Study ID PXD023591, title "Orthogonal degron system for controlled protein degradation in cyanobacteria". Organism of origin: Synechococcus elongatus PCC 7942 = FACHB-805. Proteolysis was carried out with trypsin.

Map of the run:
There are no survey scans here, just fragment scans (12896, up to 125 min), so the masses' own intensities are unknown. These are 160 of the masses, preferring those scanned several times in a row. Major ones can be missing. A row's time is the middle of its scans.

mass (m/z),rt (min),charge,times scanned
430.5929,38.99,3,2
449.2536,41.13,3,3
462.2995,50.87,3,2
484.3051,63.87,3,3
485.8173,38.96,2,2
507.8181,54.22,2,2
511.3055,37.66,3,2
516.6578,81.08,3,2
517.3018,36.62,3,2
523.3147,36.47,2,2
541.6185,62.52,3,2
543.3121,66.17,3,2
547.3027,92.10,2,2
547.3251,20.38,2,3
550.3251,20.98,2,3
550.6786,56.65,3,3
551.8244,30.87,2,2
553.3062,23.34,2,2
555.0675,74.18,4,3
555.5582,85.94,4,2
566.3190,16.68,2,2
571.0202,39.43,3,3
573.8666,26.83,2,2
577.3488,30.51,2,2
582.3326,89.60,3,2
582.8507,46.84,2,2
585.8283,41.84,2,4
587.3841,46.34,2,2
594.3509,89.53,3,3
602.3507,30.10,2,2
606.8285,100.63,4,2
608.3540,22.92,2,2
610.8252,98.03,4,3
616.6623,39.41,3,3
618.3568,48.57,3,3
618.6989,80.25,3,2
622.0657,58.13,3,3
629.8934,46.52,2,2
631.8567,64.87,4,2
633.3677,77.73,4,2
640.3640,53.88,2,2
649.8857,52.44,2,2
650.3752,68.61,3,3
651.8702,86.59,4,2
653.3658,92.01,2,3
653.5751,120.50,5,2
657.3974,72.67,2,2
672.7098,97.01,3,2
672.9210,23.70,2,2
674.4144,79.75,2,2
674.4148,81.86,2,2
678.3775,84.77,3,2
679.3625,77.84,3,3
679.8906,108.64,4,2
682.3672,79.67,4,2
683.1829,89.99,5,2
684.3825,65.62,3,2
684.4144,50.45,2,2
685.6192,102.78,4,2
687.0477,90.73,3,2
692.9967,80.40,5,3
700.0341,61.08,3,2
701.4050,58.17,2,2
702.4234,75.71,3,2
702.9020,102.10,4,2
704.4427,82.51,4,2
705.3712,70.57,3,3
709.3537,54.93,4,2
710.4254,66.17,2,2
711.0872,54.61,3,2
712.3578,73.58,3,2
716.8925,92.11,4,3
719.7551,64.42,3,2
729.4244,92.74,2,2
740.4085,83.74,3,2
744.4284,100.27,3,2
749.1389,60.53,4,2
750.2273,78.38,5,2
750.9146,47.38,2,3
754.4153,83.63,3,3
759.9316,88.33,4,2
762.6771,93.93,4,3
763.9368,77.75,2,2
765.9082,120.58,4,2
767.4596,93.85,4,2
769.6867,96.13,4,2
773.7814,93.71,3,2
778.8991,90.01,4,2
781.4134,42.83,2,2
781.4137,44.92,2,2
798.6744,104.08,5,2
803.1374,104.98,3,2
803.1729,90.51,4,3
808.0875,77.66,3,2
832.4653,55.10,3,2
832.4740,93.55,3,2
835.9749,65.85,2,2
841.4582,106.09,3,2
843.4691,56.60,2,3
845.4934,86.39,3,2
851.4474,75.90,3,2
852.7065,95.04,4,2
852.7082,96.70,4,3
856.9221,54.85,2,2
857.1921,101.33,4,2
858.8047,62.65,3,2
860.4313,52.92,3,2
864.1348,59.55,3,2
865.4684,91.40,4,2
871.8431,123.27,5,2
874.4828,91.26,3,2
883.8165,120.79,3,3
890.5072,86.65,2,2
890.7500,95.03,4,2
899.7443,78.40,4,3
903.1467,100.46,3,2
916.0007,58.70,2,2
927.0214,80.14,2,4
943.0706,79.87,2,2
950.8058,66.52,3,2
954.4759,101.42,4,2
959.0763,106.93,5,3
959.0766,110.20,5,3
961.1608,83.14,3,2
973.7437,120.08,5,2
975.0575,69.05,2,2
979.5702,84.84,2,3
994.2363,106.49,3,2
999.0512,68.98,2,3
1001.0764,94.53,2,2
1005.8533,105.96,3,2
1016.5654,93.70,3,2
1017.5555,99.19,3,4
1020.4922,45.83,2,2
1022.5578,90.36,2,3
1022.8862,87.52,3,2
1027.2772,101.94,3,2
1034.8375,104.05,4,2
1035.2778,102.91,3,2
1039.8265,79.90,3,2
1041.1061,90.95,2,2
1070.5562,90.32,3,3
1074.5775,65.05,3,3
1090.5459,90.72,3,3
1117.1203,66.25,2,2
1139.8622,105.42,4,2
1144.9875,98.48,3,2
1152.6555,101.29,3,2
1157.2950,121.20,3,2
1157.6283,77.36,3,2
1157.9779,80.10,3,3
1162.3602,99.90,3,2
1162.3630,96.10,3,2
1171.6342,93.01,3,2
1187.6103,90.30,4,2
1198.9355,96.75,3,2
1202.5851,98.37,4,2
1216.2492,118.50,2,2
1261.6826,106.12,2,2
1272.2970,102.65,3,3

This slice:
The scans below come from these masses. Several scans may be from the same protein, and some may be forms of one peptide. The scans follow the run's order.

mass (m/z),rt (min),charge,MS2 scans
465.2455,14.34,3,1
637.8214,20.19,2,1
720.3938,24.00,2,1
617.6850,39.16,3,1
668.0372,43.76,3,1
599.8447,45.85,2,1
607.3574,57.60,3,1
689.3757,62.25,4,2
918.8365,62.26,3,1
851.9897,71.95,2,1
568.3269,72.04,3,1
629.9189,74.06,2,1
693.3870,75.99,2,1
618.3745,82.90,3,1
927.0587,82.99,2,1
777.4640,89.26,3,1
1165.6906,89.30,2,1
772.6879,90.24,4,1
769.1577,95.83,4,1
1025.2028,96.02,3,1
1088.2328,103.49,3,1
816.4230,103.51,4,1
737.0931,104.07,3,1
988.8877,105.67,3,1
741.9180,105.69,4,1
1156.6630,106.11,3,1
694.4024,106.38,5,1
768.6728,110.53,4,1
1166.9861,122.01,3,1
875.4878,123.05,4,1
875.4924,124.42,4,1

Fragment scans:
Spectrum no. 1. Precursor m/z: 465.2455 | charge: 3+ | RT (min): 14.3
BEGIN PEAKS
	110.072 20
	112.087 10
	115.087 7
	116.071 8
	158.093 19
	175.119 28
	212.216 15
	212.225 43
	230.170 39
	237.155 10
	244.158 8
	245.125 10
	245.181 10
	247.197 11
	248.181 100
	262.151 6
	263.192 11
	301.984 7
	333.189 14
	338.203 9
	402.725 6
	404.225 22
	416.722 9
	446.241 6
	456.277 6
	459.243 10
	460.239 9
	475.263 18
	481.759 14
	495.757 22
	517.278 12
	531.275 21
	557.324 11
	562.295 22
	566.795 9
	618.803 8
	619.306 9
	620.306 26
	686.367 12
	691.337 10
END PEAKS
Candidates, best first:
- (+229.16)-SRTEESAAASR (confidence 0.99)
Labelled peaks: 230.170 cleaved tag; 175.119 y1; 404.225 y4; 495.757 b7++; 562.295 y6; 531.275 b8++; 158.093 y1-NH3; 475.263 y5; 333.189 y3; 686.367 b4-NH3; 557.324 b3-NH3; 245.125 y2-NH3; 459.243 parent-H2O+++; 237.155 b2++; 112.087 imm. R-NH3; 691.337 y7; 566.795 b9++; 460.239 b6++; 416.722 b5++; 456.277 b2-NH3; 262.151 y2

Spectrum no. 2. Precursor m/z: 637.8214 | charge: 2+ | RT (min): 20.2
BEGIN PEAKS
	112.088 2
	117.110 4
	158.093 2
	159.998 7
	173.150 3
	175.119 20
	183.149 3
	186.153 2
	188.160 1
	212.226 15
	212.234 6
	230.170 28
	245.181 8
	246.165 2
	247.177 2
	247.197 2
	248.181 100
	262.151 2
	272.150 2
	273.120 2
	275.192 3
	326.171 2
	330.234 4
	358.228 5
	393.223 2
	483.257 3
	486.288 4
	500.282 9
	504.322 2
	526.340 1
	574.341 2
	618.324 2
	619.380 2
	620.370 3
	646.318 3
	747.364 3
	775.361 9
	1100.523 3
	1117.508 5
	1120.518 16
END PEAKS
Candidates, best first:
- (+229.16)-QQC(+57.02)EPLDR (confidence 0.99)
Labelled peaks: 230.170 cleaved tag; 175.119 y1; 500.282 y4; 775.361 b4; 358.228 b1; 330.234 a1; 486.288 b2; 646.318 b3; 1100.523 b7; 483.257 y4-NH3; 747.364 a4; 618.324 a3; 273.120 y2-NH3; 112.088 imm. R-NH3; 326.171 int PLD; 158.093 y1-NH3

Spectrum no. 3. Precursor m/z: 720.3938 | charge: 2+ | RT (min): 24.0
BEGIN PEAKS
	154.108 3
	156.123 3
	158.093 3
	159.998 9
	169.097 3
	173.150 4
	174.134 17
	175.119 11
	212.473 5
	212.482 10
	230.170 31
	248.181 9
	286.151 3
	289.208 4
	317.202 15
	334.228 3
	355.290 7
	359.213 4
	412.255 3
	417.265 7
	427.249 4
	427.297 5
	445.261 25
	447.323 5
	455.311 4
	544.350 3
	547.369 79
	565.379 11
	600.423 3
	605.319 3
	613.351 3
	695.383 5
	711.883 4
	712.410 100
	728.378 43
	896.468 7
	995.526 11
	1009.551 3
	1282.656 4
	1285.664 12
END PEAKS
Candidates, best first:
- (+229.16)-SQPADPALQQR (confidence 0.99)
Labelled peaks: 712.410 y6; 728.378 b5; 230.170 cleaved tag; 445.261 b2; 317.202 b1; 175.119 y1; 995.526 y9; 417.265 a2; 896.468 b7; 695.383 y6-NH3; 289.208 a1; 427.249 b2-H2O; 711.883 parent-NH3++; 1009.551 b8; 158.093 y1-NH3; 613.351 b4; 169.097 int PA; 286.151 y2-NH3

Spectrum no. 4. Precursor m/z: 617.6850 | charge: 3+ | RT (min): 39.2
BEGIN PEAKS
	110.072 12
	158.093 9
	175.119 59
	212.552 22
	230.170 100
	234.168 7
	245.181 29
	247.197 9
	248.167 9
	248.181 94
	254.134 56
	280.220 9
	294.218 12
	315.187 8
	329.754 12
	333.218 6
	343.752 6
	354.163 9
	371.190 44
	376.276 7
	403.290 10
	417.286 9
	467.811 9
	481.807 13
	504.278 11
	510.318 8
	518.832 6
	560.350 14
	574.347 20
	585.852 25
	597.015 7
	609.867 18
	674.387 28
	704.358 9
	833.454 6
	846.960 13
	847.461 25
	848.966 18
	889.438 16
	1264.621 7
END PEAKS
Candidates, best first:
- (+229.16)-K(+229.16)VFEGQAELTDR (confidence 0.99)
Labelled peaks: 230.170 cleaved tag; 175.119 y1; 674.387 b8++; 574.347 b6++; 609.867 b7++; 889.438 y8; 481.807 b4++; 294.218 b1++; 504.278 y4; 158.093 y1-NH3; 417.286 b3++; 704.358 y6; 510.318 b5++; 1264.621 y11; 343.752 b2++

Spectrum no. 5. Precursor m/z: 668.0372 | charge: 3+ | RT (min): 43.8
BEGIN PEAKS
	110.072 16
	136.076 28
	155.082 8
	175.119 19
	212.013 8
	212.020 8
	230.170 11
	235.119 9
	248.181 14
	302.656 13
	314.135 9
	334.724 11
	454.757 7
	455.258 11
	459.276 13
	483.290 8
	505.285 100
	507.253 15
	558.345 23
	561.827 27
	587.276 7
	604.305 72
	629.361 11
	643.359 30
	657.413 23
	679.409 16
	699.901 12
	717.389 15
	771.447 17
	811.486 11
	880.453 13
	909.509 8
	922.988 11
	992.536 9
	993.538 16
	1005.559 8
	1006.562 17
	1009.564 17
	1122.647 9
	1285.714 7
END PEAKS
Candidates, best first:
- (+229.16)-NRPVPTDLYLPSGTSR (confidence 0.90)
Labelled peaks: 505.285 b7++; 604.305 y6; 643.359 b9++; 136.076 imm. Y; 561.827 b8++; 175.119 y1; 1009.564 b7; 993.538 y9; 679.409 b4-NH3; 717.389 y7; 507.253 y5; 880.453 y8; 302.656 y6++; 699.901 b10++; 230.170 cleaved tag; 1122.647 b8; 314.135 int PTD; 992.536 b7-NH3; 483.290 b2-NH3; 1285.714 b9; 587.276 y6-NH3
Probably mixed in: (+229.16)-TQVVPGIAPHGGQLIQR, 3+, precursor 667.39. Ions: 459.276 b2; 558.345 b3; 657.413 b4; 771.447 y7; 811.486 b6; 1005.559 y9

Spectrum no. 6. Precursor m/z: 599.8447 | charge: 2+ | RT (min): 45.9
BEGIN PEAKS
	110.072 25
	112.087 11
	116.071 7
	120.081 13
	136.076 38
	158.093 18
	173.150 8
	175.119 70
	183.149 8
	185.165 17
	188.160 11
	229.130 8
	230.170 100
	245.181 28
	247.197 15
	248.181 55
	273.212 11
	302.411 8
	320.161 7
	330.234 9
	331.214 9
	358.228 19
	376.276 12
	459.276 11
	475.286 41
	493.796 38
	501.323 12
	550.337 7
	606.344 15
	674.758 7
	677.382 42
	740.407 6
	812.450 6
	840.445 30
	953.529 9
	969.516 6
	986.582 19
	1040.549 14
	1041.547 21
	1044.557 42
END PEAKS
Candidates, best first:
- (+229.16)-QTFAYLAR (confidence 0.99)
Labelled peaks: 230.170 cleaved tag; 175.119 y1; 677.382 b4; 136.076 imm. Y; 840.445 b5; 358.228 b1; 158.093 y1-NH3; 606.344 b3; 120.081 imm. F; 459.276 b2; 112.087 imm. R-NH3; 330.234 a1; 953.529 b6; 229.130 y2-NH3; 320.161 int TFA; 812.450 a5; 740.407 y6

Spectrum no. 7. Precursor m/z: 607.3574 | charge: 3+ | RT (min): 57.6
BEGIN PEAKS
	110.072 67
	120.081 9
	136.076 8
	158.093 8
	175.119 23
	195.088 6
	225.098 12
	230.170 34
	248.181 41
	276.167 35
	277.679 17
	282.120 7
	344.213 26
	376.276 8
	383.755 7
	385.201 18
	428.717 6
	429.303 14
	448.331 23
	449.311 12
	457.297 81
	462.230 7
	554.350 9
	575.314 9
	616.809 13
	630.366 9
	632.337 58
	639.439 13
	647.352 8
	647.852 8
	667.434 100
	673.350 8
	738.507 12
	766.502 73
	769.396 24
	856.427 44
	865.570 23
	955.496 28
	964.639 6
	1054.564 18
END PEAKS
Candidates, best first:
- (+229.16)-NLPLVVVSHGLGETR (confidence 0.99)
Labelled peaks: 667.434 b4; 457.297 b2; 766.502 b5; 110.072 imm. H; 632.337 y6; 856.427 y8; 276.167 y2; 230.170 cleaved tag; 955.496 y9; 344.213 b1; 769.396 y7; 175.119 y1; 865.570 b6; 1054.564 y10; 385.201 y7++; 429.303 a2; 639.439 a4; 225.098 int SH; 738.507 a5; 575.314 y5; 554.350 b3; 158.093 y1-NH3; 462.230 y4; 282.120 int SHG; 195.088 int HG; 964.639 b7; 428.717 y8++

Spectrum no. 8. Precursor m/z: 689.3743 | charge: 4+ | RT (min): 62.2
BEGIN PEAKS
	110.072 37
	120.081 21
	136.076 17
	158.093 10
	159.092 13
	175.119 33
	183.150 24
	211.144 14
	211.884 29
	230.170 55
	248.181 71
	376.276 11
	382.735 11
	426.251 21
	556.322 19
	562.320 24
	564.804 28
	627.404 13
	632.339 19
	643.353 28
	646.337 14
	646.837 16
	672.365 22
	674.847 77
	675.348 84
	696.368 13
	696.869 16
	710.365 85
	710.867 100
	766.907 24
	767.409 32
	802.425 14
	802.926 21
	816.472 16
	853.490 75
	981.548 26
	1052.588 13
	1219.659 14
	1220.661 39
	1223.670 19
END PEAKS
Candidates, best first:
- (+229.16)-AAVVGHSYGGYGALAVAGAPLSPVNAR (confidence 0.99)
Labelled peaks: 710.867 b13++ iso1; 710.365 b13++; 675.348 b12++ iso1; 674.847 b12++; 853.490 y8; 230.170 cleaved tag; 110.072 imm. H; 175.119 y1; 767.409 b14++ iso1; 564.804 b10++; 643.353 y6; 981.548 y10; 766.907 b14++; 183.150 int PL-CO; 426.251 b7++; 802.926 b15++ iso1; 556.322 y5; 136.076 imm. Y; 646.837 b11++ iso1; 646.337 b11++; 802.425 b15++; 211.144 int PL; 1052.588 y11; 627.404 b5; 382.735 b6++; 158.093 y1-NH3

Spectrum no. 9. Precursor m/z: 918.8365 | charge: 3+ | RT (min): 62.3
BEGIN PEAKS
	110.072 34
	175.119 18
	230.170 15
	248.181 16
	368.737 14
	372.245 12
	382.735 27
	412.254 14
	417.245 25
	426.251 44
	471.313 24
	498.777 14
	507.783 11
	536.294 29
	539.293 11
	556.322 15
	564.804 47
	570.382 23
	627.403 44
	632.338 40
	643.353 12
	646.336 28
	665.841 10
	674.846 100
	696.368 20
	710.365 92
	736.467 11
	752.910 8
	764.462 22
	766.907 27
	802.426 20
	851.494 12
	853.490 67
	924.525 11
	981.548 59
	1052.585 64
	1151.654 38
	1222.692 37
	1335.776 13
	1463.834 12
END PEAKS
The same neutral mass as scan 8, at another charge and at about the same time. The peaks in common include scan 8's b14++, b15++, y1, y5, y6, y8, y10 and y11.
Candidates, best first:
- (+229.16)-AAVVGHSYGGYGALAVAGAPLSPVNAR (confidence 0.99)
Labelled peaks: 674.846 b12++; 710.365 b13++; 853.490 y8; 1052.585 y11; 981.548 y10; 564.804 b10++; 627.403 b5; 426.251 b7++; 1151.654 y12; 1222.692 y13; 110.072 imm. H; 536.294 b9++; 646.336 b11++; 766.907 b14++; 382.735 b6++; 417.245 b7-H2O++; 471.313 b3; 570.382 b4; 764.462 b6; 802.426 b15++; 175.119 y1; 556.322 y5; 230.170 cleaved tag; 498.777 b8-H2O++; 1335.776 y14; 643.353 y6; 1463.834 y16; 372.245 b2; 851.494 b7; 539.293 y5-NH3; 924.525 y9; 507.783 b8++; 736.467 a6; 665.841 b12-H2O++

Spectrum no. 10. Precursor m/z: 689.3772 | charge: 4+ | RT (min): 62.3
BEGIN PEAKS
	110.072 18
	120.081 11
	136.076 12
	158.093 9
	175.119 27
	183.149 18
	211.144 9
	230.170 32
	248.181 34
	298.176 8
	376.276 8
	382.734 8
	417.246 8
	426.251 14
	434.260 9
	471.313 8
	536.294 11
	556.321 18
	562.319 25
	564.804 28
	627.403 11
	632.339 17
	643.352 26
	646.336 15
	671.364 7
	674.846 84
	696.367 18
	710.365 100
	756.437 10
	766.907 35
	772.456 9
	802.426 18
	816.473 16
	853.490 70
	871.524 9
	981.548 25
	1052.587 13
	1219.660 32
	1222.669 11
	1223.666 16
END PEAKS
Same neutral mass as scan 9, in a different charge state and at about the same time. Shared peaks include that scan's b14++, b15++, y1, y5, y6, y8, y10 and y11.
Candidates, best first:
- (+229.16)-AAVVGHSYGGYGALAVAGAPLSPVNAR (confidence 0.99)
Labelled peaks: 710.365 b13++; 674.846 b12++; 853.490 y8; 766.907 b14++; 230.170 cleaved tag; 564.804 b10++; 175.119 y1; 643.352 y6; 981.548 y10; 802.426 b15++; 183.149 int PL-CO; 556.321 y5; 110.072 imm. H; 646.336 b11++; 426.251 b7++; 1052.587 y11; 136.076 imm. Y; 536.294 b9++; 627.403 b5; 756.437 y7; 211.144 int PL; 158.093 y1-NH3; 471.313 b3; 382.734 b6++; 417.246 b7-H2O++; 298.176 int PLS
Probably mixed in: (+229.16)-GFQPLVQGFR, 2+, precursor 689.39. Ions: 434.260 b2; 562.319 b3; 772.456 b5; 816.473 y7; 871.524 b6

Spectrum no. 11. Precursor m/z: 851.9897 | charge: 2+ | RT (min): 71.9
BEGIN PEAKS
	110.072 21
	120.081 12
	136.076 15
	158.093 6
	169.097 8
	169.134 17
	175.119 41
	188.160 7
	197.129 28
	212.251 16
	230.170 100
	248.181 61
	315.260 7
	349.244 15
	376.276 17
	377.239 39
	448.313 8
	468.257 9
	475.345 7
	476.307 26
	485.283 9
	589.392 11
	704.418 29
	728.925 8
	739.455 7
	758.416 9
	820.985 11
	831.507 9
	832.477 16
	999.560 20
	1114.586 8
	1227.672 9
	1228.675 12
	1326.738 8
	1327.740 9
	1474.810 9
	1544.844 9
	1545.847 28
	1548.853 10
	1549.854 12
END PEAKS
Candidates, best first:
- (+229.16)-FVLDQLATTPAAAR (confidence 0.99)
Labelled peaks: 230.170 cleaved tag; 175.119 y1; 377.239 b1; 704.418 b4; 476.307 b2; 999.560 y10; 832.477 b5; 349.244 a1; 1228.675 y12 iso1; 120.081 imm. F; 589.392 b3; 468.257 y5-NH3; 758.416 y8; 1327.740 y13 iso1; 485.283 y5; 1227.672 y12; 1114.586 y11; 448.313 a2; 1326.738 y13; 158.093 y1-NH3

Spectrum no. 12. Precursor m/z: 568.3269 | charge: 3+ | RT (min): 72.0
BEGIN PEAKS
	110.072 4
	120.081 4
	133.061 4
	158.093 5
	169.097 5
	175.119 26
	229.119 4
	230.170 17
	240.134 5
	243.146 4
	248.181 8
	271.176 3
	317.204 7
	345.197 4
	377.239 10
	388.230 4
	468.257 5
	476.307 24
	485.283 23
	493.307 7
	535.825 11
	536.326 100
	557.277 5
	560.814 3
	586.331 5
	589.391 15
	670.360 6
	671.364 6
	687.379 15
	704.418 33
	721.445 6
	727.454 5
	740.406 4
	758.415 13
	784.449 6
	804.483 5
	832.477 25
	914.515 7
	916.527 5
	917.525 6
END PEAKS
Same neutral mass as scan 11, at another charge and at about the same time. Shared peaks include that scan's b1, b2, b3, b4, b5, y1, y5 and y8.
Candidates, best first:
- (+229.16)-FVLDQLATTPAAAR (confidence 0.99)
Labelled peaks: 704.418 b4; 175.119 y1; 832.477 b5; 476.307 b2; 485.283 y5; 230.170 cleaved tag; 687.379 y7; 589.391 b3; 758.415 y8; 377.239 b1; 586.331 y6; 240.134 int PAA; 804.483 a5; 468.257 y5-NH3; 158.093 y1-NH3; 169.097 int PA; 243.146 y5++; 120.081 imm. F; 388.230 y4; 229.119 int LD; 740.406 y8-H2O

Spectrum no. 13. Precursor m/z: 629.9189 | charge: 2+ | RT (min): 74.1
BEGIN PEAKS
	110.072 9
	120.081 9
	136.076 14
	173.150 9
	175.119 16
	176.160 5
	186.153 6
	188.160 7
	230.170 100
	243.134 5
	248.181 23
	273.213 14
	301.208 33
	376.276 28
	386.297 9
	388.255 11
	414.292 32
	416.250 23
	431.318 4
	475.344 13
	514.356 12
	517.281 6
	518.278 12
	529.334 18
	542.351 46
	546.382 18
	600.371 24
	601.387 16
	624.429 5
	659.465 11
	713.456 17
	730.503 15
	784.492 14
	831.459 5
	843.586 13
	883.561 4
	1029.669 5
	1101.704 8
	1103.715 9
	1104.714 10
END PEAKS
Candidates, best first:
- (+229.16)-WLALAVK(+229.16) (confidence 0.99)
Labelled peaks: 230.170 cleaved tag; 376.276 y1; 600.371 b3; 416.250 b1; 546.382 y3; 529.334 b2; 713.456 b4; 730.503 y5; 784.492 b5; 475.344 y2; 843.586 y6; 388.255 a1; 659.465 y4; 883.561 b6

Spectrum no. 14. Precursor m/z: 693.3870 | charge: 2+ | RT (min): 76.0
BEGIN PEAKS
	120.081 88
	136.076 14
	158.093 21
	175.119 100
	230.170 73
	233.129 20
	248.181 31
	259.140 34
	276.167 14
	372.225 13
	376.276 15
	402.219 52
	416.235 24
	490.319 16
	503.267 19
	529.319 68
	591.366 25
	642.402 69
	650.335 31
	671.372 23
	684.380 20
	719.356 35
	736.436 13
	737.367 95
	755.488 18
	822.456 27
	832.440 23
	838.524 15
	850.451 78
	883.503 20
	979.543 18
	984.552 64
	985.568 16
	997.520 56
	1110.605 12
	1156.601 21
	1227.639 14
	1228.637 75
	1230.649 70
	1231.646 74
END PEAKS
Candidates, best first:
- (+229.16)-GDTFSIFLTR (confidence 0.99)
Labelled peaks: 175.119 y1; 737.367 b5; 120.081 imm. F; 850.451 b6; 230.170 cleaved tag; 984.552 y8; 997.520 b7; 402.219 b2; 719.356 b5-H2O; 259.140 y2-NH3; 650.335 b4; 822.456 a6; 832.440 b6-H2O; 158.093 y1-NH3; 684.380 parent-H2O++; 883.503 y7; 503.267 b3; 276.167 y2; 736.436 y6; 372.225 y3-NH3; 1110.605 b8

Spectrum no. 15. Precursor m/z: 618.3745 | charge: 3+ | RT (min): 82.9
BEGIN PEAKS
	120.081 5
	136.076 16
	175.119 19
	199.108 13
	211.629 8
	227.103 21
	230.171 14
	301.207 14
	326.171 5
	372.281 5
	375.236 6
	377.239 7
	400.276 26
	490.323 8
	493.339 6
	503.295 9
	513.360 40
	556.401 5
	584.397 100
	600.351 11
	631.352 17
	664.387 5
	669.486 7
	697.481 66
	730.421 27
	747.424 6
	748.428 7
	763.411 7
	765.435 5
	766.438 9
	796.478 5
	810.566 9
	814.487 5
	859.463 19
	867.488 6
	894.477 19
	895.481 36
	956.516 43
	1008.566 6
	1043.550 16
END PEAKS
Candidates, best first:
- (+229.16)-AVLALLSPEVQQSIR (confidence 0.99)
Labelled peaks: 584.397 b4; 697.481 b5; 956.516 y8; 513.360 b3; 730.421 y6; 400.276 b2; 227.103 int PE; 859.463 y7; 175.119 y1; 631.352 y5; 1043.550 y9; 230.171 cleaved tag; 301.207 b1; 199.108 int PE-CO; 810.566 b6; 503.295 y4; 669.486 a5; 375.236 y3; 326.171 int PEV; 372.281 a2; 556.401 a4

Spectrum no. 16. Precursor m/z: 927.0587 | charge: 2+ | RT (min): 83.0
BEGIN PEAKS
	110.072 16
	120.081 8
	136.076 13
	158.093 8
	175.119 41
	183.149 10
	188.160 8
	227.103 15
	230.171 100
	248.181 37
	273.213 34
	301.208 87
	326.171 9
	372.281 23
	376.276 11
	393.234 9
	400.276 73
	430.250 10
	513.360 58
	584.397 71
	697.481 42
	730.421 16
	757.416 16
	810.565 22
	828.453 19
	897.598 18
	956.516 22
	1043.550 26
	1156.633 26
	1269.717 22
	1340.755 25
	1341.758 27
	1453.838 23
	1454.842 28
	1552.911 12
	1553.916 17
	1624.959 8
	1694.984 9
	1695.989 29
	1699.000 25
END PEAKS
The same neutral mass as scan 15, at another charge and at about the same time. The peaks in common include that scan's b3, b4, b5, b6, y1, y6, y8 and y9.
Candidates, best first:
- (+229.16)-AVLALLSPEVQQSIR (confidence 0.99)
Labelled peaks: 230.171 cleaved tag; 301.208 b1; 400.276 b2; 584.397 b4; 513.360 b3; 697.481 b5; 175.119 y1; 273.213 a1; 1454.842 y13 iso1; 1341.758 y12 iso1; 1156.633 y10; 1043.550 y9; 1340.755 y12; 372.281 a2; 1453.838 y13; 956.516 y8; 1269.717 y11; 810.565 b6; 897.598 b7; 1553.916 y14 iso1; 730.421 y6; 227.103 int PE; 1552.911 y14; 326.171 int PEV; 158.093 y1-NH3

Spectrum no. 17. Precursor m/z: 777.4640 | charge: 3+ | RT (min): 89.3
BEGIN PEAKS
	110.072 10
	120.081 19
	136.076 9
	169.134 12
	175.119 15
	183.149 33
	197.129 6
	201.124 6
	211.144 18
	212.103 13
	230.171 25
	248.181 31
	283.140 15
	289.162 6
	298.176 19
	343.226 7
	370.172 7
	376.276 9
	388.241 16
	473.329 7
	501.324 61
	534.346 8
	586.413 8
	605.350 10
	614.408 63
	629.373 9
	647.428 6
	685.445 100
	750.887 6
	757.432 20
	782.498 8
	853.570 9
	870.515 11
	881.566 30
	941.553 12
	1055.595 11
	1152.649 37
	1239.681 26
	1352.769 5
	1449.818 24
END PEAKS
Candidates, best first:
- (+229.16)-SALIAPVPISPNAIQQIVNR (confidence 0.95)
Labelled peaks: 685.445 b5; 614.408 b4; 501.324 b3; 1152.649 y10; 183.149 int PI-CO; 881.566 b7; 1239.681 y11; 230.171 cleaved tag; 1449.818 y13; 757.432 y6; 298.176 int PIS; 211.144 int PI; 388.241 b2; 175.119 y1; 283.140 int PNA; 212.103 int PN; 941.553 y8; 169.134 int PV-CO; 870.515 y7; 1055.595 y9; 629.373 y5; 853.570 a7; 782.498 b6; 586.413 a4; 370.172 int SPNA; 473.329 a3; 289.162 y2; 201.124 int IS; 197.129 int PV; 1352.769 y12

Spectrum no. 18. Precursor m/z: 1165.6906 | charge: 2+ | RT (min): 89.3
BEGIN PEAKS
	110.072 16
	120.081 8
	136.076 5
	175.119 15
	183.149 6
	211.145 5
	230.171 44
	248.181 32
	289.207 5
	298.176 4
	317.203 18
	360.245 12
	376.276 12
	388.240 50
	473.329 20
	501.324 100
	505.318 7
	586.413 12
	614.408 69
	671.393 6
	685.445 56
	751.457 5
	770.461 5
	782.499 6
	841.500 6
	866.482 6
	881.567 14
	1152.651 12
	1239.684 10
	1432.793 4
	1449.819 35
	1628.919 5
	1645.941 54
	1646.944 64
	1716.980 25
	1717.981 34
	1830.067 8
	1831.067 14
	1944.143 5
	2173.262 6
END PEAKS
Same neutral mass as scan 17, in a different charge state and at about the same time. Shared peaks include scan 17's b4, b5, b6, b7, y1, y10, y11 and y13.
Candidates, best first:
- (+229.16)-SALIAPVPISPNAIQQIVNR (confidence 0.99)
Labelled peaks: 501.324 b3; 614.408 b4; 1646.944 y15 iso1; 685.445 b5; 1645.941 y15; 388.240 b2; 230.171 cleaved tag; 1449.819 y13; 1717.981 y16 iso1; 1716.980 y16; 473.329 a3; 317.203 b1; 175.119 y1; 881.567 b7; 1831.067 b16 iso1; 586.413 a4; 1152.651 y10; 360.245 a2; 1239.684 y11; 1830.067 b16; 782.499 b6; 183.149 int PI-CO; 211.145 int PI; 1628.919 y15-NH3; 289.207 a1; 298.176 int PIS; 1432.793 y13-NH3

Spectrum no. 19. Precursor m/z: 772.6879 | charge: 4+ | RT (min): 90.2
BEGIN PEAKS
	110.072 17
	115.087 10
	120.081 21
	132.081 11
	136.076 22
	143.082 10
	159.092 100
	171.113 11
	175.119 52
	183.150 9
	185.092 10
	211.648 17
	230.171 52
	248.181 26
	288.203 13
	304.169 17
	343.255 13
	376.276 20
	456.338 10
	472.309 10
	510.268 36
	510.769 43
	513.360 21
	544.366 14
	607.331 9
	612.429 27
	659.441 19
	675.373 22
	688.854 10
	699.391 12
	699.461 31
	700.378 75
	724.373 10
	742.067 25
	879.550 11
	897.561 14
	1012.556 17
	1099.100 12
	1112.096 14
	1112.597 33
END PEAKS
Candidates, best first:
- (+229.16)-LLGVSPTLINK(+229.16)YESGEIDPWEIR (confidence 0.90)
Labelled peaks: 159.092 imm. W; 700.378 y5; 175.119 y1; 230.171 cleaved tag; 699.461 b5; 612.429 b4; 136.076 imm. Y; 513.360 b3; 897.561 b7; 288.203 y2; 343.255 b1; 879.550 b12++; 171.113 int LG; 472.309 int NK(+229.16); 185.092 int SP; 456.338 b2

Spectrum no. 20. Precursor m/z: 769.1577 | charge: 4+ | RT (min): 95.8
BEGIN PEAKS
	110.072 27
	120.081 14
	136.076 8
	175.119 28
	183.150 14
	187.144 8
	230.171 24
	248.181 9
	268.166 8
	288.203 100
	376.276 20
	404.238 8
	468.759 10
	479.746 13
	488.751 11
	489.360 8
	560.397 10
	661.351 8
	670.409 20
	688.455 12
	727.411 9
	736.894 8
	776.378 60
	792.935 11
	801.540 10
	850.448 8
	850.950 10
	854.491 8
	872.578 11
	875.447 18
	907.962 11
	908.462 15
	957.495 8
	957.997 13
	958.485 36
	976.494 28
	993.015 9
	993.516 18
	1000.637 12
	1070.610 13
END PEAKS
Candidates, best first:
- (+229.16)-WSGTDVTIAVDDLANFAQGRPVGADLR (confidence 0.90)
Labelled peaks: 288.203 y2; 776.378 b5; 958.485 b7-H2O; 976.494 b7; 175.119 y1; 230.171 cleaved tag; 875.447 b6; 993.516 y19++ iso1; 908.462 y17++ iso1; 120.081 imm. F; 957.997 y18++ iso1; 907.962 y17++; 792.935 y15++; 850.950 y16++ iso1; 727.411 y7; 993.015 y19++; 661.351 b4; 957.495 y18++; 850.448 y16++

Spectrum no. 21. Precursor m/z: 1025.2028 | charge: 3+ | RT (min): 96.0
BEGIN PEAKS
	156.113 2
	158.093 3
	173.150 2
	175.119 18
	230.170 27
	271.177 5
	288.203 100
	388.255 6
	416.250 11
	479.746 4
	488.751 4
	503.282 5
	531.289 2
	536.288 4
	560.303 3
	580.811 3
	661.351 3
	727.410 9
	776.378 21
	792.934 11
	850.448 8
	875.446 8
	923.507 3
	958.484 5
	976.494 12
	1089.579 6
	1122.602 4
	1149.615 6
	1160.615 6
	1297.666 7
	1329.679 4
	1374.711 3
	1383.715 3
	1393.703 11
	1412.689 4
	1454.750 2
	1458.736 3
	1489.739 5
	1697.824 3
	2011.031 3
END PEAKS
Same neutral mass as scan 20, in a different charge state and at about the same time. The peaks in common include that scan's b5, b6, b7, y1, y2, y7, y15++ and y16++.
Candidates, best first:
- (+229.16)-WSGTDVTIAVDDLANFAQGRPVGADLR (confidence 0.99)
Labelled peaks: 288.203 y2; 230.170 cleaved tag; 776.378 b5; 175.119 y1; 976.494 b7; 1393.703 b25++; 792.934 y15++; 416.250 b1; 727.410 y7; 850.448 y16++; 875.446 b6; 1089.579 b8; 1149.615 y22++; 388.255 a1; 1160.615 b9; 1489.739 b12; 958.484 b7-H2O; 271.177 y2-NH3; 503.282 b2; 1122.602 y11-NH3; 1329.679 y26++; 1374.711 b11; 158.093 y1-NH3; 560.303 b3; 923.507 y9-NH3; 1383.715 y13-NH3; 661.351 b4; 1454.750 y14-NH3; 531.289 y5

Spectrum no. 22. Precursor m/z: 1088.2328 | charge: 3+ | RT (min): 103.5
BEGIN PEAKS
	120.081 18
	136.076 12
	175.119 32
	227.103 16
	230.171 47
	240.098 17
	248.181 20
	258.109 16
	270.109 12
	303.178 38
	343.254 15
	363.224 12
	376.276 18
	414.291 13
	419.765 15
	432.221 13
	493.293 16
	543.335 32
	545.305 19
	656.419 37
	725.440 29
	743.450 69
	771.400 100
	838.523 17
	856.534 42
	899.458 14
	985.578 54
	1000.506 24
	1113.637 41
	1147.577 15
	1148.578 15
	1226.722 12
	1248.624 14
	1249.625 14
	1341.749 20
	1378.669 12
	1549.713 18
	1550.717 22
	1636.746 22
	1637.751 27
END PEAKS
Candidates, best first:
- (+229.16)-LAELSLEQLDATLSGDETFTQPELEQR (confidence 0.90)
Labelled peaks: 771.400 y6; 743.450 b5; 985.578 b7; 230.171 cleaved tag; 856.534 b6; 1113.637 b8; 303.178 y2; 656.419 b4; 543.335 b3; 175.119 y1; 725.440 b5-H2O; 1637.751 y14 iso1; 1000.506 y8; 1636.746 y14; 1550.717 y13 iso1; 1341.749 b10; 545.305 y4; 120.081 imm. F; 1549.713 y13; 240.098 int EQ-H2O; 838.523 b6-H2O; 258.109 int EQ; 227.103 int PE; 343.254 b1; 1148.578 y9 iso1; 1147.577 y9; 899.458 y7; 1249.625 y10 iso1; 1248.624 y10; 414.291 b2; 432.221 y3; 1226.722 b9

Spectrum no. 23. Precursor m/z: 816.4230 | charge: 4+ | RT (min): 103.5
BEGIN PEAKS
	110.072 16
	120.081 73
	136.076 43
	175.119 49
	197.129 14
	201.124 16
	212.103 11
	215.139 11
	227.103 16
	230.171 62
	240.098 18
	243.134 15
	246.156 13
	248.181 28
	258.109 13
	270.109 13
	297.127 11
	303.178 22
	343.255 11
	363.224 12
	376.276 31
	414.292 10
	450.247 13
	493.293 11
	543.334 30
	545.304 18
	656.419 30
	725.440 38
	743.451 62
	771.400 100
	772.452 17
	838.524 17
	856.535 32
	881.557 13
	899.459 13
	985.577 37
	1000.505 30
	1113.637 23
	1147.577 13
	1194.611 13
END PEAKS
The same neutral mass as scan 22, at another charge and at about the same time. Shared peaks include scan 22's b8, y1, y2, y4, y6, y7, y8 and y9.
Candidates, best first:
- (+229.16)-LAELSLEQLDATLSGDETFTQPELEQR (confidence 0.99)
Labelled peaks: 771.400 y6; 120.081 imm. F; 230.171 cleaved tag; 743.451 b5; 175.119 y1; 725.440 b5-H2O; 985.577 b7; 856.535 b6; 656.419 b4; 543.334 b3; 1000.505 y8; 1113.637 b8; 303.178 y2; 240.098 int EQ-H2O; 545.304 y4; 838.524 b6-H2O; 201.124 int LS; 227.103 int PE; 243.134 int EL; 197.129 int TL-H2O; 899.459 y7; 258.109 int EQ; 1147.577 y9; 215.139 int TL; 343.255 b1; 414.292 b2

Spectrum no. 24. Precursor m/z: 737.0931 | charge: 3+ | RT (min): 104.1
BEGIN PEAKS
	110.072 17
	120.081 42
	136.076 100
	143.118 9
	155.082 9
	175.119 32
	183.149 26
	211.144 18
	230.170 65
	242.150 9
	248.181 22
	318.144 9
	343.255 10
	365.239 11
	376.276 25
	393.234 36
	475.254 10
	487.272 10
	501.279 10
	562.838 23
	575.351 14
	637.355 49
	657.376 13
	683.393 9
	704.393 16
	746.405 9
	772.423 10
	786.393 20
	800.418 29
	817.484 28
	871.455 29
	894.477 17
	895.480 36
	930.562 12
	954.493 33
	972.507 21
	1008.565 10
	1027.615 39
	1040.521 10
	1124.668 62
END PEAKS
Candidates, best first:
- (+229.16)-YPFYATLPPILESTVLR (confidence 0.99)
Labelled peaks: 136.076 imm. Y; 230.170 cleaved tag; 1124.668 y10; 637.355 b3; 120.081 imm. F; 1027.615 y9; 393.234 b1; 954.493 b6-H2O; 175.119 y1; 800.418 b4; 871.455 b5; 817.484 y7; 183.149 int LP-CO; 562.838 y10++; 972.507 b6; 211.144 int LP; 704.393 y6; 575.351 y5; 930.562 y8; 365.239 a1; 772.423 a4

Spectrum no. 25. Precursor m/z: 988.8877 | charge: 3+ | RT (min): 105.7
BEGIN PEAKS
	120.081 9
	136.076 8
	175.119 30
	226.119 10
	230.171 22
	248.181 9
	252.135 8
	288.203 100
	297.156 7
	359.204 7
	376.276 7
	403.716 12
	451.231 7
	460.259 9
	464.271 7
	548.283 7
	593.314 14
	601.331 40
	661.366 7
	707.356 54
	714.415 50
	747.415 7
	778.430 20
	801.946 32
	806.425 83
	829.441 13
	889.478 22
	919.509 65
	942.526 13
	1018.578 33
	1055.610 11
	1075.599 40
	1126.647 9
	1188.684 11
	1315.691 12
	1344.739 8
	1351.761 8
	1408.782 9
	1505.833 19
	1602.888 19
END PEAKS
Candidates, best first:
- (+229.16)-SFENVLVGISSPPGPQALIDIPTDIR (confidence 0.99)
Labelled peaks: 288.203 y2; 806.425 b5; 919.509 b6; 707.356 b4; 714.415 y6; 1075.599 b8; 601.331 y5; 1018.578 b7; 801.946 y15++; 175.119 y1; 230.171 cleaved tag; 778.430 a5; 1505.833 y14; 1602.888 y15; 593.314 b3; 829.441 y7; 942.526 y8; 1188.684 b9; 1055.610 y9; 226.119 int PQ; 120.081 imm. F; 1408.782 y13; 1126.647 y10; 1344.739 b11-H2O; 1351.761 y12; 252.135 int PPG; 464.271 b2; 297.156 int PQA; 548.283 int PPGPQA; 451.231 int PGPQA

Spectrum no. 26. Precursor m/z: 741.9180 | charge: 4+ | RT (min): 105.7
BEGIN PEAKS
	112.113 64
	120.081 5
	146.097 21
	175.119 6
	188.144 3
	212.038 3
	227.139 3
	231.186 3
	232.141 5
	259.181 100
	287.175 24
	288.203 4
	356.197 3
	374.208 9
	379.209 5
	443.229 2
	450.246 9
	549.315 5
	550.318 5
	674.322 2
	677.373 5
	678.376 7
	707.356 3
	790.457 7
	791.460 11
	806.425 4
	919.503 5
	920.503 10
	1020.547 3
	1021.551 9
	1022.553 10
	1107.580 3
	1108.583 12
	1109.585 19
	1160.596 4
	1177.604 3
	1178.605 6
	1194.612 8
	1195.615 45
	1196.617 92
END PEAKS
Same neutral mass as scan 25, in a different charge state and at about the same time. Shared peaks include scan 25's b4, b5, b6, y1 and y2.
Candidates, best first:
- (+229.16)-SFENVLVGISSPPGPQALIDIPTDIR (confidence 0.60)
- another sequence or form (confidence 0.40)
Labelled peaks: 175.119 y1; 919.503 b6; 120.081 imm. F; 806.425 b5; 288.203 y2; 707.356 b4

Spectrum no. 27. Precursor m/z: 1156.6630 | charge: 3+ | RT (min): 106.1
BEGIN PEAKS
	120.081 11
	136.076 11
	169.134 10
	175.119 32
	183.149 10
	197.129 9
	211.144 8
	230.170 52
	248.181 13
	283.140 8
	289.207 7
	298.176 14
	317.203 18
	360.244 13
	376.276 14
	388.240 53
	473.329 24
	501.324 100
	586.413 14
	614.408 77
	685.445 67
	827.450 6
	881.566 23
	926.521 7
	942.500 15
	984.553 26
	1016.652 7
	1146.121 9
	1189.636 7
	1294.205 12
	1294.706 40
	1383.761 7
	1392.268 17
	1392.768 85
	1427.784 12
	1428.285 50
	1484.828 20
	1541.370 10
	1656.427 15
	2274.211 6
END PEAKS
Compared with scan 17, the neutral mass is about 1137.60 Da heavier. Shared peaks include scan 17's b2, b3, b4, b5, b7 and y1.
Candidates, best first:
- (+229.16)-SALIAPVPISPNAIQQIVNRGDTFSIFLTR (confidence 0.90)
Labelled peaks: 501.324 b3; 614.408 b4; 685.445 b5; 388.240 b2; 230.170 cleaved tag; 175.119 y1; 984.553 y8; 473.329 a3; 881.566 b7; 317.203 b1; 1392.268 y25++; 298.176 int PIS; 586.413 a4; 360.244 a2; 1294.205 y23++; 1427.784 y26++; 120.081 imm. F; 169.134 int PV-CO; 183.149 int PI-CO; 197.129 int PV; 211.144 int PI; 283.140 int PNA; 289.207 a1; 1383.761 y25-NH3++

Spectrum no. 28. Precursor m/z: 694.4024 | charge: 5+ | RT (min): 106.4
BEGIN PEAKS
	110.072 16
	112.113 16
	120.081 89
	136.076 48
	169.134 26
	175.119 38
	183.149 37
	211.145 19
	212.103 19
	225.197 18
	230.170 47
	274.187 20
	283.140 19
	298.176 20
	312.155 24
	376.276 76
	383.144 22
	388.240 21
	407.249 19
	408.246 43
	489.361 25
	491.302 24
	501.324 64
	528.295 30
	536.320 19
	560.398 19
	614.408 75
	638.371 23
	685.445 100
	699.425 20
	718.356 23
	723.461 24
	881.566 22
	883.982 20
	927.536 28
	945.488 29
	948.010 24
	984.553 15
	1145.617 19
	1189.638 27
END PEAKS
The same neutral mass as scan 27, in a different charge state and at about the same time. Recurring here: scan 27's b2, b3, b4, b5, b7, y1 and y8.
Candidates, best first:
- (+229.16)-SALIAPVPISPNAIQQIVNRGDTFSIFLTR (confidence 0.90)
Labelled peaks: 685.445 b5; 120.081 imm. F; 614.408 b4; 501.324 b3; 230.170 cleaved tag; 175.119 y1; 183.149 int PI-CO; 948.010 y16++; 881.566 b7; 388.240 b2; 298.176 int PIS; 883.982 y15++; 536.320 y4; 211.145 int PI; 283.140 int PNA; 212.103 int PN; 1145.617 y20++; 984.553 y8

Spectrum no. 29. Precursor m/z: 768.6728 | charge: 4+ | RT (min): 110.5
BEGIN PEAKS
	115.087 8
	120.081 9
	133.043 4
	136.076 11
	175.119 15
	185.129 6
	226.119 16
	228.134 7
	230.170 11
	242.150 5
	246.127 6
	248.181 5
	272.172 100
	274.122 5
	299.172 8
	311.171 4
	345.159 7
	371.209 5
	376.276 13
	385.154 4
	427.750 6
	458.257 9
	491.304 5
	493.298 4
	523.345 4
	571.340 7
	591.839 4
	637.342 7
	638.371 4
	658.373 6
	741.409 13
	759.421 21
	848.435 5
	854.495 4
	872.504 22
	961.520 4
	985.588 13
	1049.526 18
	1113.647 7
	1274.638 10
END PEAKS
Candidates, best first:
- (+229.16)-NNLSTLLQC(+57.02)IAINLPQPSYTLTDPR (confidence 0.90)
Labelled peaks: 272.172 y2; 872.504 b6; 759.421 b5; 1049.526 y9; 226.119 int PQ; 175.119 y1; 741.409 b5-H2O; 985.588 b7; 230.170 cleaved tag; 136.076 imm. Y; 1274.638 y11; 458.257 b2; 299.172 int AIN; 228.134 int NL; 1113.647 b8; 571.340 b3; 345.159 int C(+57.02)IA; 658.373 b4; 246.127 int C(+57.02)I-CO; 185.129 int IA; 242.150 int LQ; 274.122 int C(+57.02)I; 854.495 b6-H2O; 133.043 imm. C(cam)

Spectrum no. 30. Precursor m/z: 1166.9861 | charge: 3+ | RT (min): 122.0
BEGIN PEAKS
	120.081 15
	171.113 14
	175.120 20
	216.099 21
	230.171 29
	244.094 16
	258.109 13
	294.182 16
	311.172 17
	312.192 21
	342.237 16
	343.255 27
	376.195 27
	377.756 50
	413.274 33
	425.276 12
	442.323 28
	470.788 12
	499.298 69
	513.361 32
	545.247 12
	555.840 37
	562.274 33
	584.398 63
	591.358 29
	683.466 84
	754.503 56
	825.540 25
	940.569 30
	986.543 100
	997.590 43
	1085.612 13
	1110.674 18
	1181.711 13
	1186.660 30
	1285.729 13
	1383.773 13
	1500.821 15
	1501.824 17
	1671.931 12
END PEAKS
Candidates, best first:
- (+229.16)-IVAAVAADGLASDVFGAAGLSQVTVPTLIWGGSR (confidence 0.99)
Labelled peaks: 986.543 y9; 683.466 b5; 584.398 b4; 754.503 b6; 997.590 b9; 562.274 y5; 513.361 b3; 1186.660 y11; 940.569 b8; 230.171 cleaved tag; 442.323 b2; 343.255 b1; 376.195 y4; 825.540 b7; 216.099 int SQ; 312.192 int PTL; 175.120 y1; 1110.674 b10; 1501.824 y14 iso1; 244.094 int ADG; 294.182 int PTL-H2O; 1500.821 y14; 120.081 imm. F; 171.113 int VA; 1383.773 b13; 258.109 int AAD; 1285.729 y12; 1085.612 y10; 1181.711 b11; 425.276 int PTLI; 545.247 y5-NH3

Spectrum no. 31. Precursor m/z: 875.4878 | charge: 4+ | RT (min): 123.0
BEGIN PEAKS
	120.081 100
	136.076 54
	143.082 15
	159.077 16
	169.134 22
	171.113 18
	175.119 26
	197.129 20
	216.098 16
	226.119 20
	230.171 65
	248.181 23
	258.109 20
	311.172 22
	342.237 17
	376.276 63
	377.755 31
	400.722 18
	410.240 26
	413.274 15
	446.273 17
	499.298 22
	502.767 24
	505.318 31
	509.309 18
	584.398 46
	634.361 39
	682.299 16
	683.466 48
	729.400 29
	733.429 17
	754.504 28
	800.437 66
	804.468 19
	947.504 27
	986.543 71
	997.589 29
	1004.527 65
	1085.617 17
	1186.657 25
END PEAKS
The same neutral mass as scan 30, at another charge. The peaks in common include that scan's b4, b5, b6, b9, y1, y9, y10 and y11.
Candidates, best first:
- (+229.16)-IVAAVAADGLASDVFGAAGLSQVTVPTLIWGGSR (confidence 0.60)
- another sequence or form (confidence 0.40)
Labelled peaks: 120.081 imm. F; 986.543 y9; 230.171 cleaved tag; 683.466 b5; 584.398 b4; 634.361 y12-H2O++; 997.589 b9; 754.504 b6; 175.119 y1; 1186.657 y11; 258.109 int AAD; 1085.617 y10

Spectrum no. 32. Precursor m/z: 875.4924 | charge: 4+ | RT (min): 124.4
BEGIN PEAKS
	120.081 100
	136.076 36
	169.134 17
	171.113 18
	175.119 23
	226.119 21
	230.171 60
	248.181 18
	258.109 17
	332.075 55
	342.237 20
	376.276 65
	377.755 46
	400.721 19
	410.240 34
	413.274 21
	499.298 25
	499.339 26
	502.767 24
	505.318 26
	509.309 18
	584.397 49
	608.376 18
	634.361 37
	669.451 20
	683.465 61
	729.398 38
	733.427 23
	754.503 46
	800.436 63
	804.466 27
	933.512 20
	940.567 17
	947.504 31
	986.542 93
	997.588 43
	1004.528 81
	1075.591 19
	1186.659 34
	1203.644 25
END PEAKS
The same neutral mass as scan 30, in a different charge state, but 2 min later. Shared peaks include that scan's b4, b5, b6, b8, b9, y1, y9 and y11.
Candidates, best first:
- (+229.16)-IVAAVAADGLASDVFGAAGLSQVTVPTLIWGGSR (confidence 0.60)
- another sequence or form (confidence 0.40)
Labelled peaks: 120.081 imm. F; 986.542 y9; 683.465 b5; 230.171 cleaved tag; 584.397 b4; 754.503 b6; 997.588 b9; 634.361 y12-H2O++; 1186.659 y11; 175.119 y1; 940.567 b8; 258.109 int AAD

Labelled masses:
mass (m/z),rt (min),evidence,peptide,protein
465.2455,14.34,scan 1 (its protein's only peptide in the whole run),(+229.16)-SRTEESAAASR,Ycf66-like protein (Q31LM4) (rests on one peptide)
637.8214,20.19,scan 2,(+229.16)-QQC(+57.02)EPLDR,DUF1400 domain-containing protein (Q31R96)
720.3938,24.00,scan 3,(+229.16)-SQPADPALQQR,DUF1400 domain-containing protein (Q31R96)
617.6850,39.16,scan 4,(+229.16)-K(+229.16)VFEGQAELTDR,"Transcriptional regulator, XRE family (Q31LX0)"
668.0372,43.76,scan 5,(+229.16)-NRPVPTDLYLPSGTSR,DUF1400 domain-containing protein (Q31R96)
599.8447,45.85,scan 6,(+229.16)-QTFAYLAR,DUF1400 domain-containing protein (Q31R96)
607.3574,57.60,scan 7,(+229.16)-NLPLVVVSHGLGETR,DUF1400 domain-containing protein (Q31R96)
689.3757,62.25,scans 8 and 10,(+229.16)-AAVVGHSYGGYGALAVAGAPLSPVNAR,DUF1400 domain-containing protein (Q31R96)
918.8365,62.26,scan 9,(+229.16)-AAVVGHSYGGYGALAVAGAPLSPVNAR,DUF1400 domain-containing protein (Q31R96)
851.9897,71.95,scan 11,(+229.16)-FVLDQLATTPAAAR,DUF1400 domain-containing protein (Q31R96)
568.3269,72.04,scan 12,(+229.16)-FVLDQLATTPAAAR,DUF1400 domain-containing protein (Q31R96)
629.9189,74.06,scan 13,(+229.16)-WLALAVK(+229.16),DUF1400 domain-containing protein (Q31R96)
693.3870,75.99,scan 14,(+229.16)-GDTFSIFLTR,DUF1400 domain-containing protein (Q31R96)
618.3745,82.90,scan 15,(+229.16)-AVLALLSPEVQQSIR,DUF1400 domain-containing protein (Q31R96)
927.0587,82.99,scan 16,(+229.16)-AVLALLSPEVQQSIR,DUF1400 domain-containing protein (Q31R96)
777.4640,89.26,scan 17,(+229.16)-SALIAPVPISPNAIQQIVNR,DUF1400 domain-containing protein (Q31R96)
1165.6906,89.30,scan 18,(+229.16)-SALIAPVPISPNAIQQIVNR,DUF1400 domain-containing protein (Q31R96)
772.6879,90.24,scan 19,(+229.16)-LLGVSPTLINK(+229.16)YESGEIDPWEIR,"Transcriptional regulator, XRE family (Q31LX0)"
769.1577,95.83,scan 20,(+229.16)-WSGTDVTIAVDDLANFAQGRPVGADLR,DUF1400 domain-containing protein (Q31R96)
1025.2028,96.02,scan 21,(+229.16)-WSGTDVTIAVDDLANFAQGRPVGADLR,DUF1400 domain-containing protein (Q31R96)
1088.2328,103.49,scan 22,(+229.16)-LAELSLEQLDATLSGDETFTQPELEQR,"Transcriptional regulator, XRE family (Q31LX0)"
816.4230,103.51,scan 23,(+229.16)-LAELSLEQLDATLSGDETFTQPELEQR,"Transcriptional regulator, XRE family (Q31LX0)"
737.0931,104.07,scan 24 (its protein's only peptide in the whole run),(+229.16)-YPFYATLPPILESTVLR,Multiple sugar transport system substrate-binding protein (Q31PN9) (rests on one peptide)
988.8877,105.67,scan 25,(+229.16)-SFENVLVGISSPPGPQALIDIPTDIR,DUF1400 domain-containing protein (Q31R96)
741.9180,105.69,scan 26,(+229.16)-SFENVLVGISSPPGPQALIDIPTDIR (uncertain),"DUF1400 domain-containing protein (Q31R96), if the peptide is right"
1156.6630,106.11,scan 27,(+229.16)-SALIAPVPISPNAIQQIVNRGDTFSIFLTR,DUF1400 domain-containing protein (Q31R96)
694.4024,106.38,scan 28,(+229.16)-SALIAPVPISPNAIQQIVNRGDTFSIFLTR,DUF1400 domain-containing protein (Q31R96)
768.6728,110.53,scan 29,(+229.16)-NNLSTLLQC(+57.02)IAINLPQPSYTLTDPR,DUF1400 domain-containing protein (Q31R96)
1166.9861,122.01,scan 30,(+229.16)-IVAAVAADGLASDVFGAAGLSQVTVPTLIWGGSR,DUF1400 domain-containing protein (Q31R96)
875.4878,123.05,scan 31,(+229.16)-IVAAVAADGLASDVFGAAGLSQVTVPTLIWGGSR (uncertain),"DUF1400 domain-containing protein (Q31R96), if the peptide is right"
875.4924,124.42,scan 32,(+229.16)-IVAAVAADGLASDVFGAAGLSQVTVPTLIWGGSR (uncertain),"DUF1400 domain-containing protein (Q31R96), if the peptide is right"

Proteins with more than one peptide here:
- Scans 2, 3, 5, 6, 7, 8, 9, 10, 11, 12, 13, 14, 15, 16, 17, 18, 20, 21, 25, 27, 28, 29 and 30: 16 peptides of DUF1400 domain-containing protein (Synpcc7942_0391, Q31R96). These scans cover residues 38-109, 187-197, 219-257, 278-317, 323-357, 360-418 and 441-447 of its 526 residues. Scans 26, 31 and 32 may belong here too.
- Scans 4, 19, 22 and 23: 3 peptides of Transcriptional regulator, XRE family (Synpcc7942_1919, Q31LX0). These scans cover residues 54-76, 86-112 and 193-204 of its 253 residues.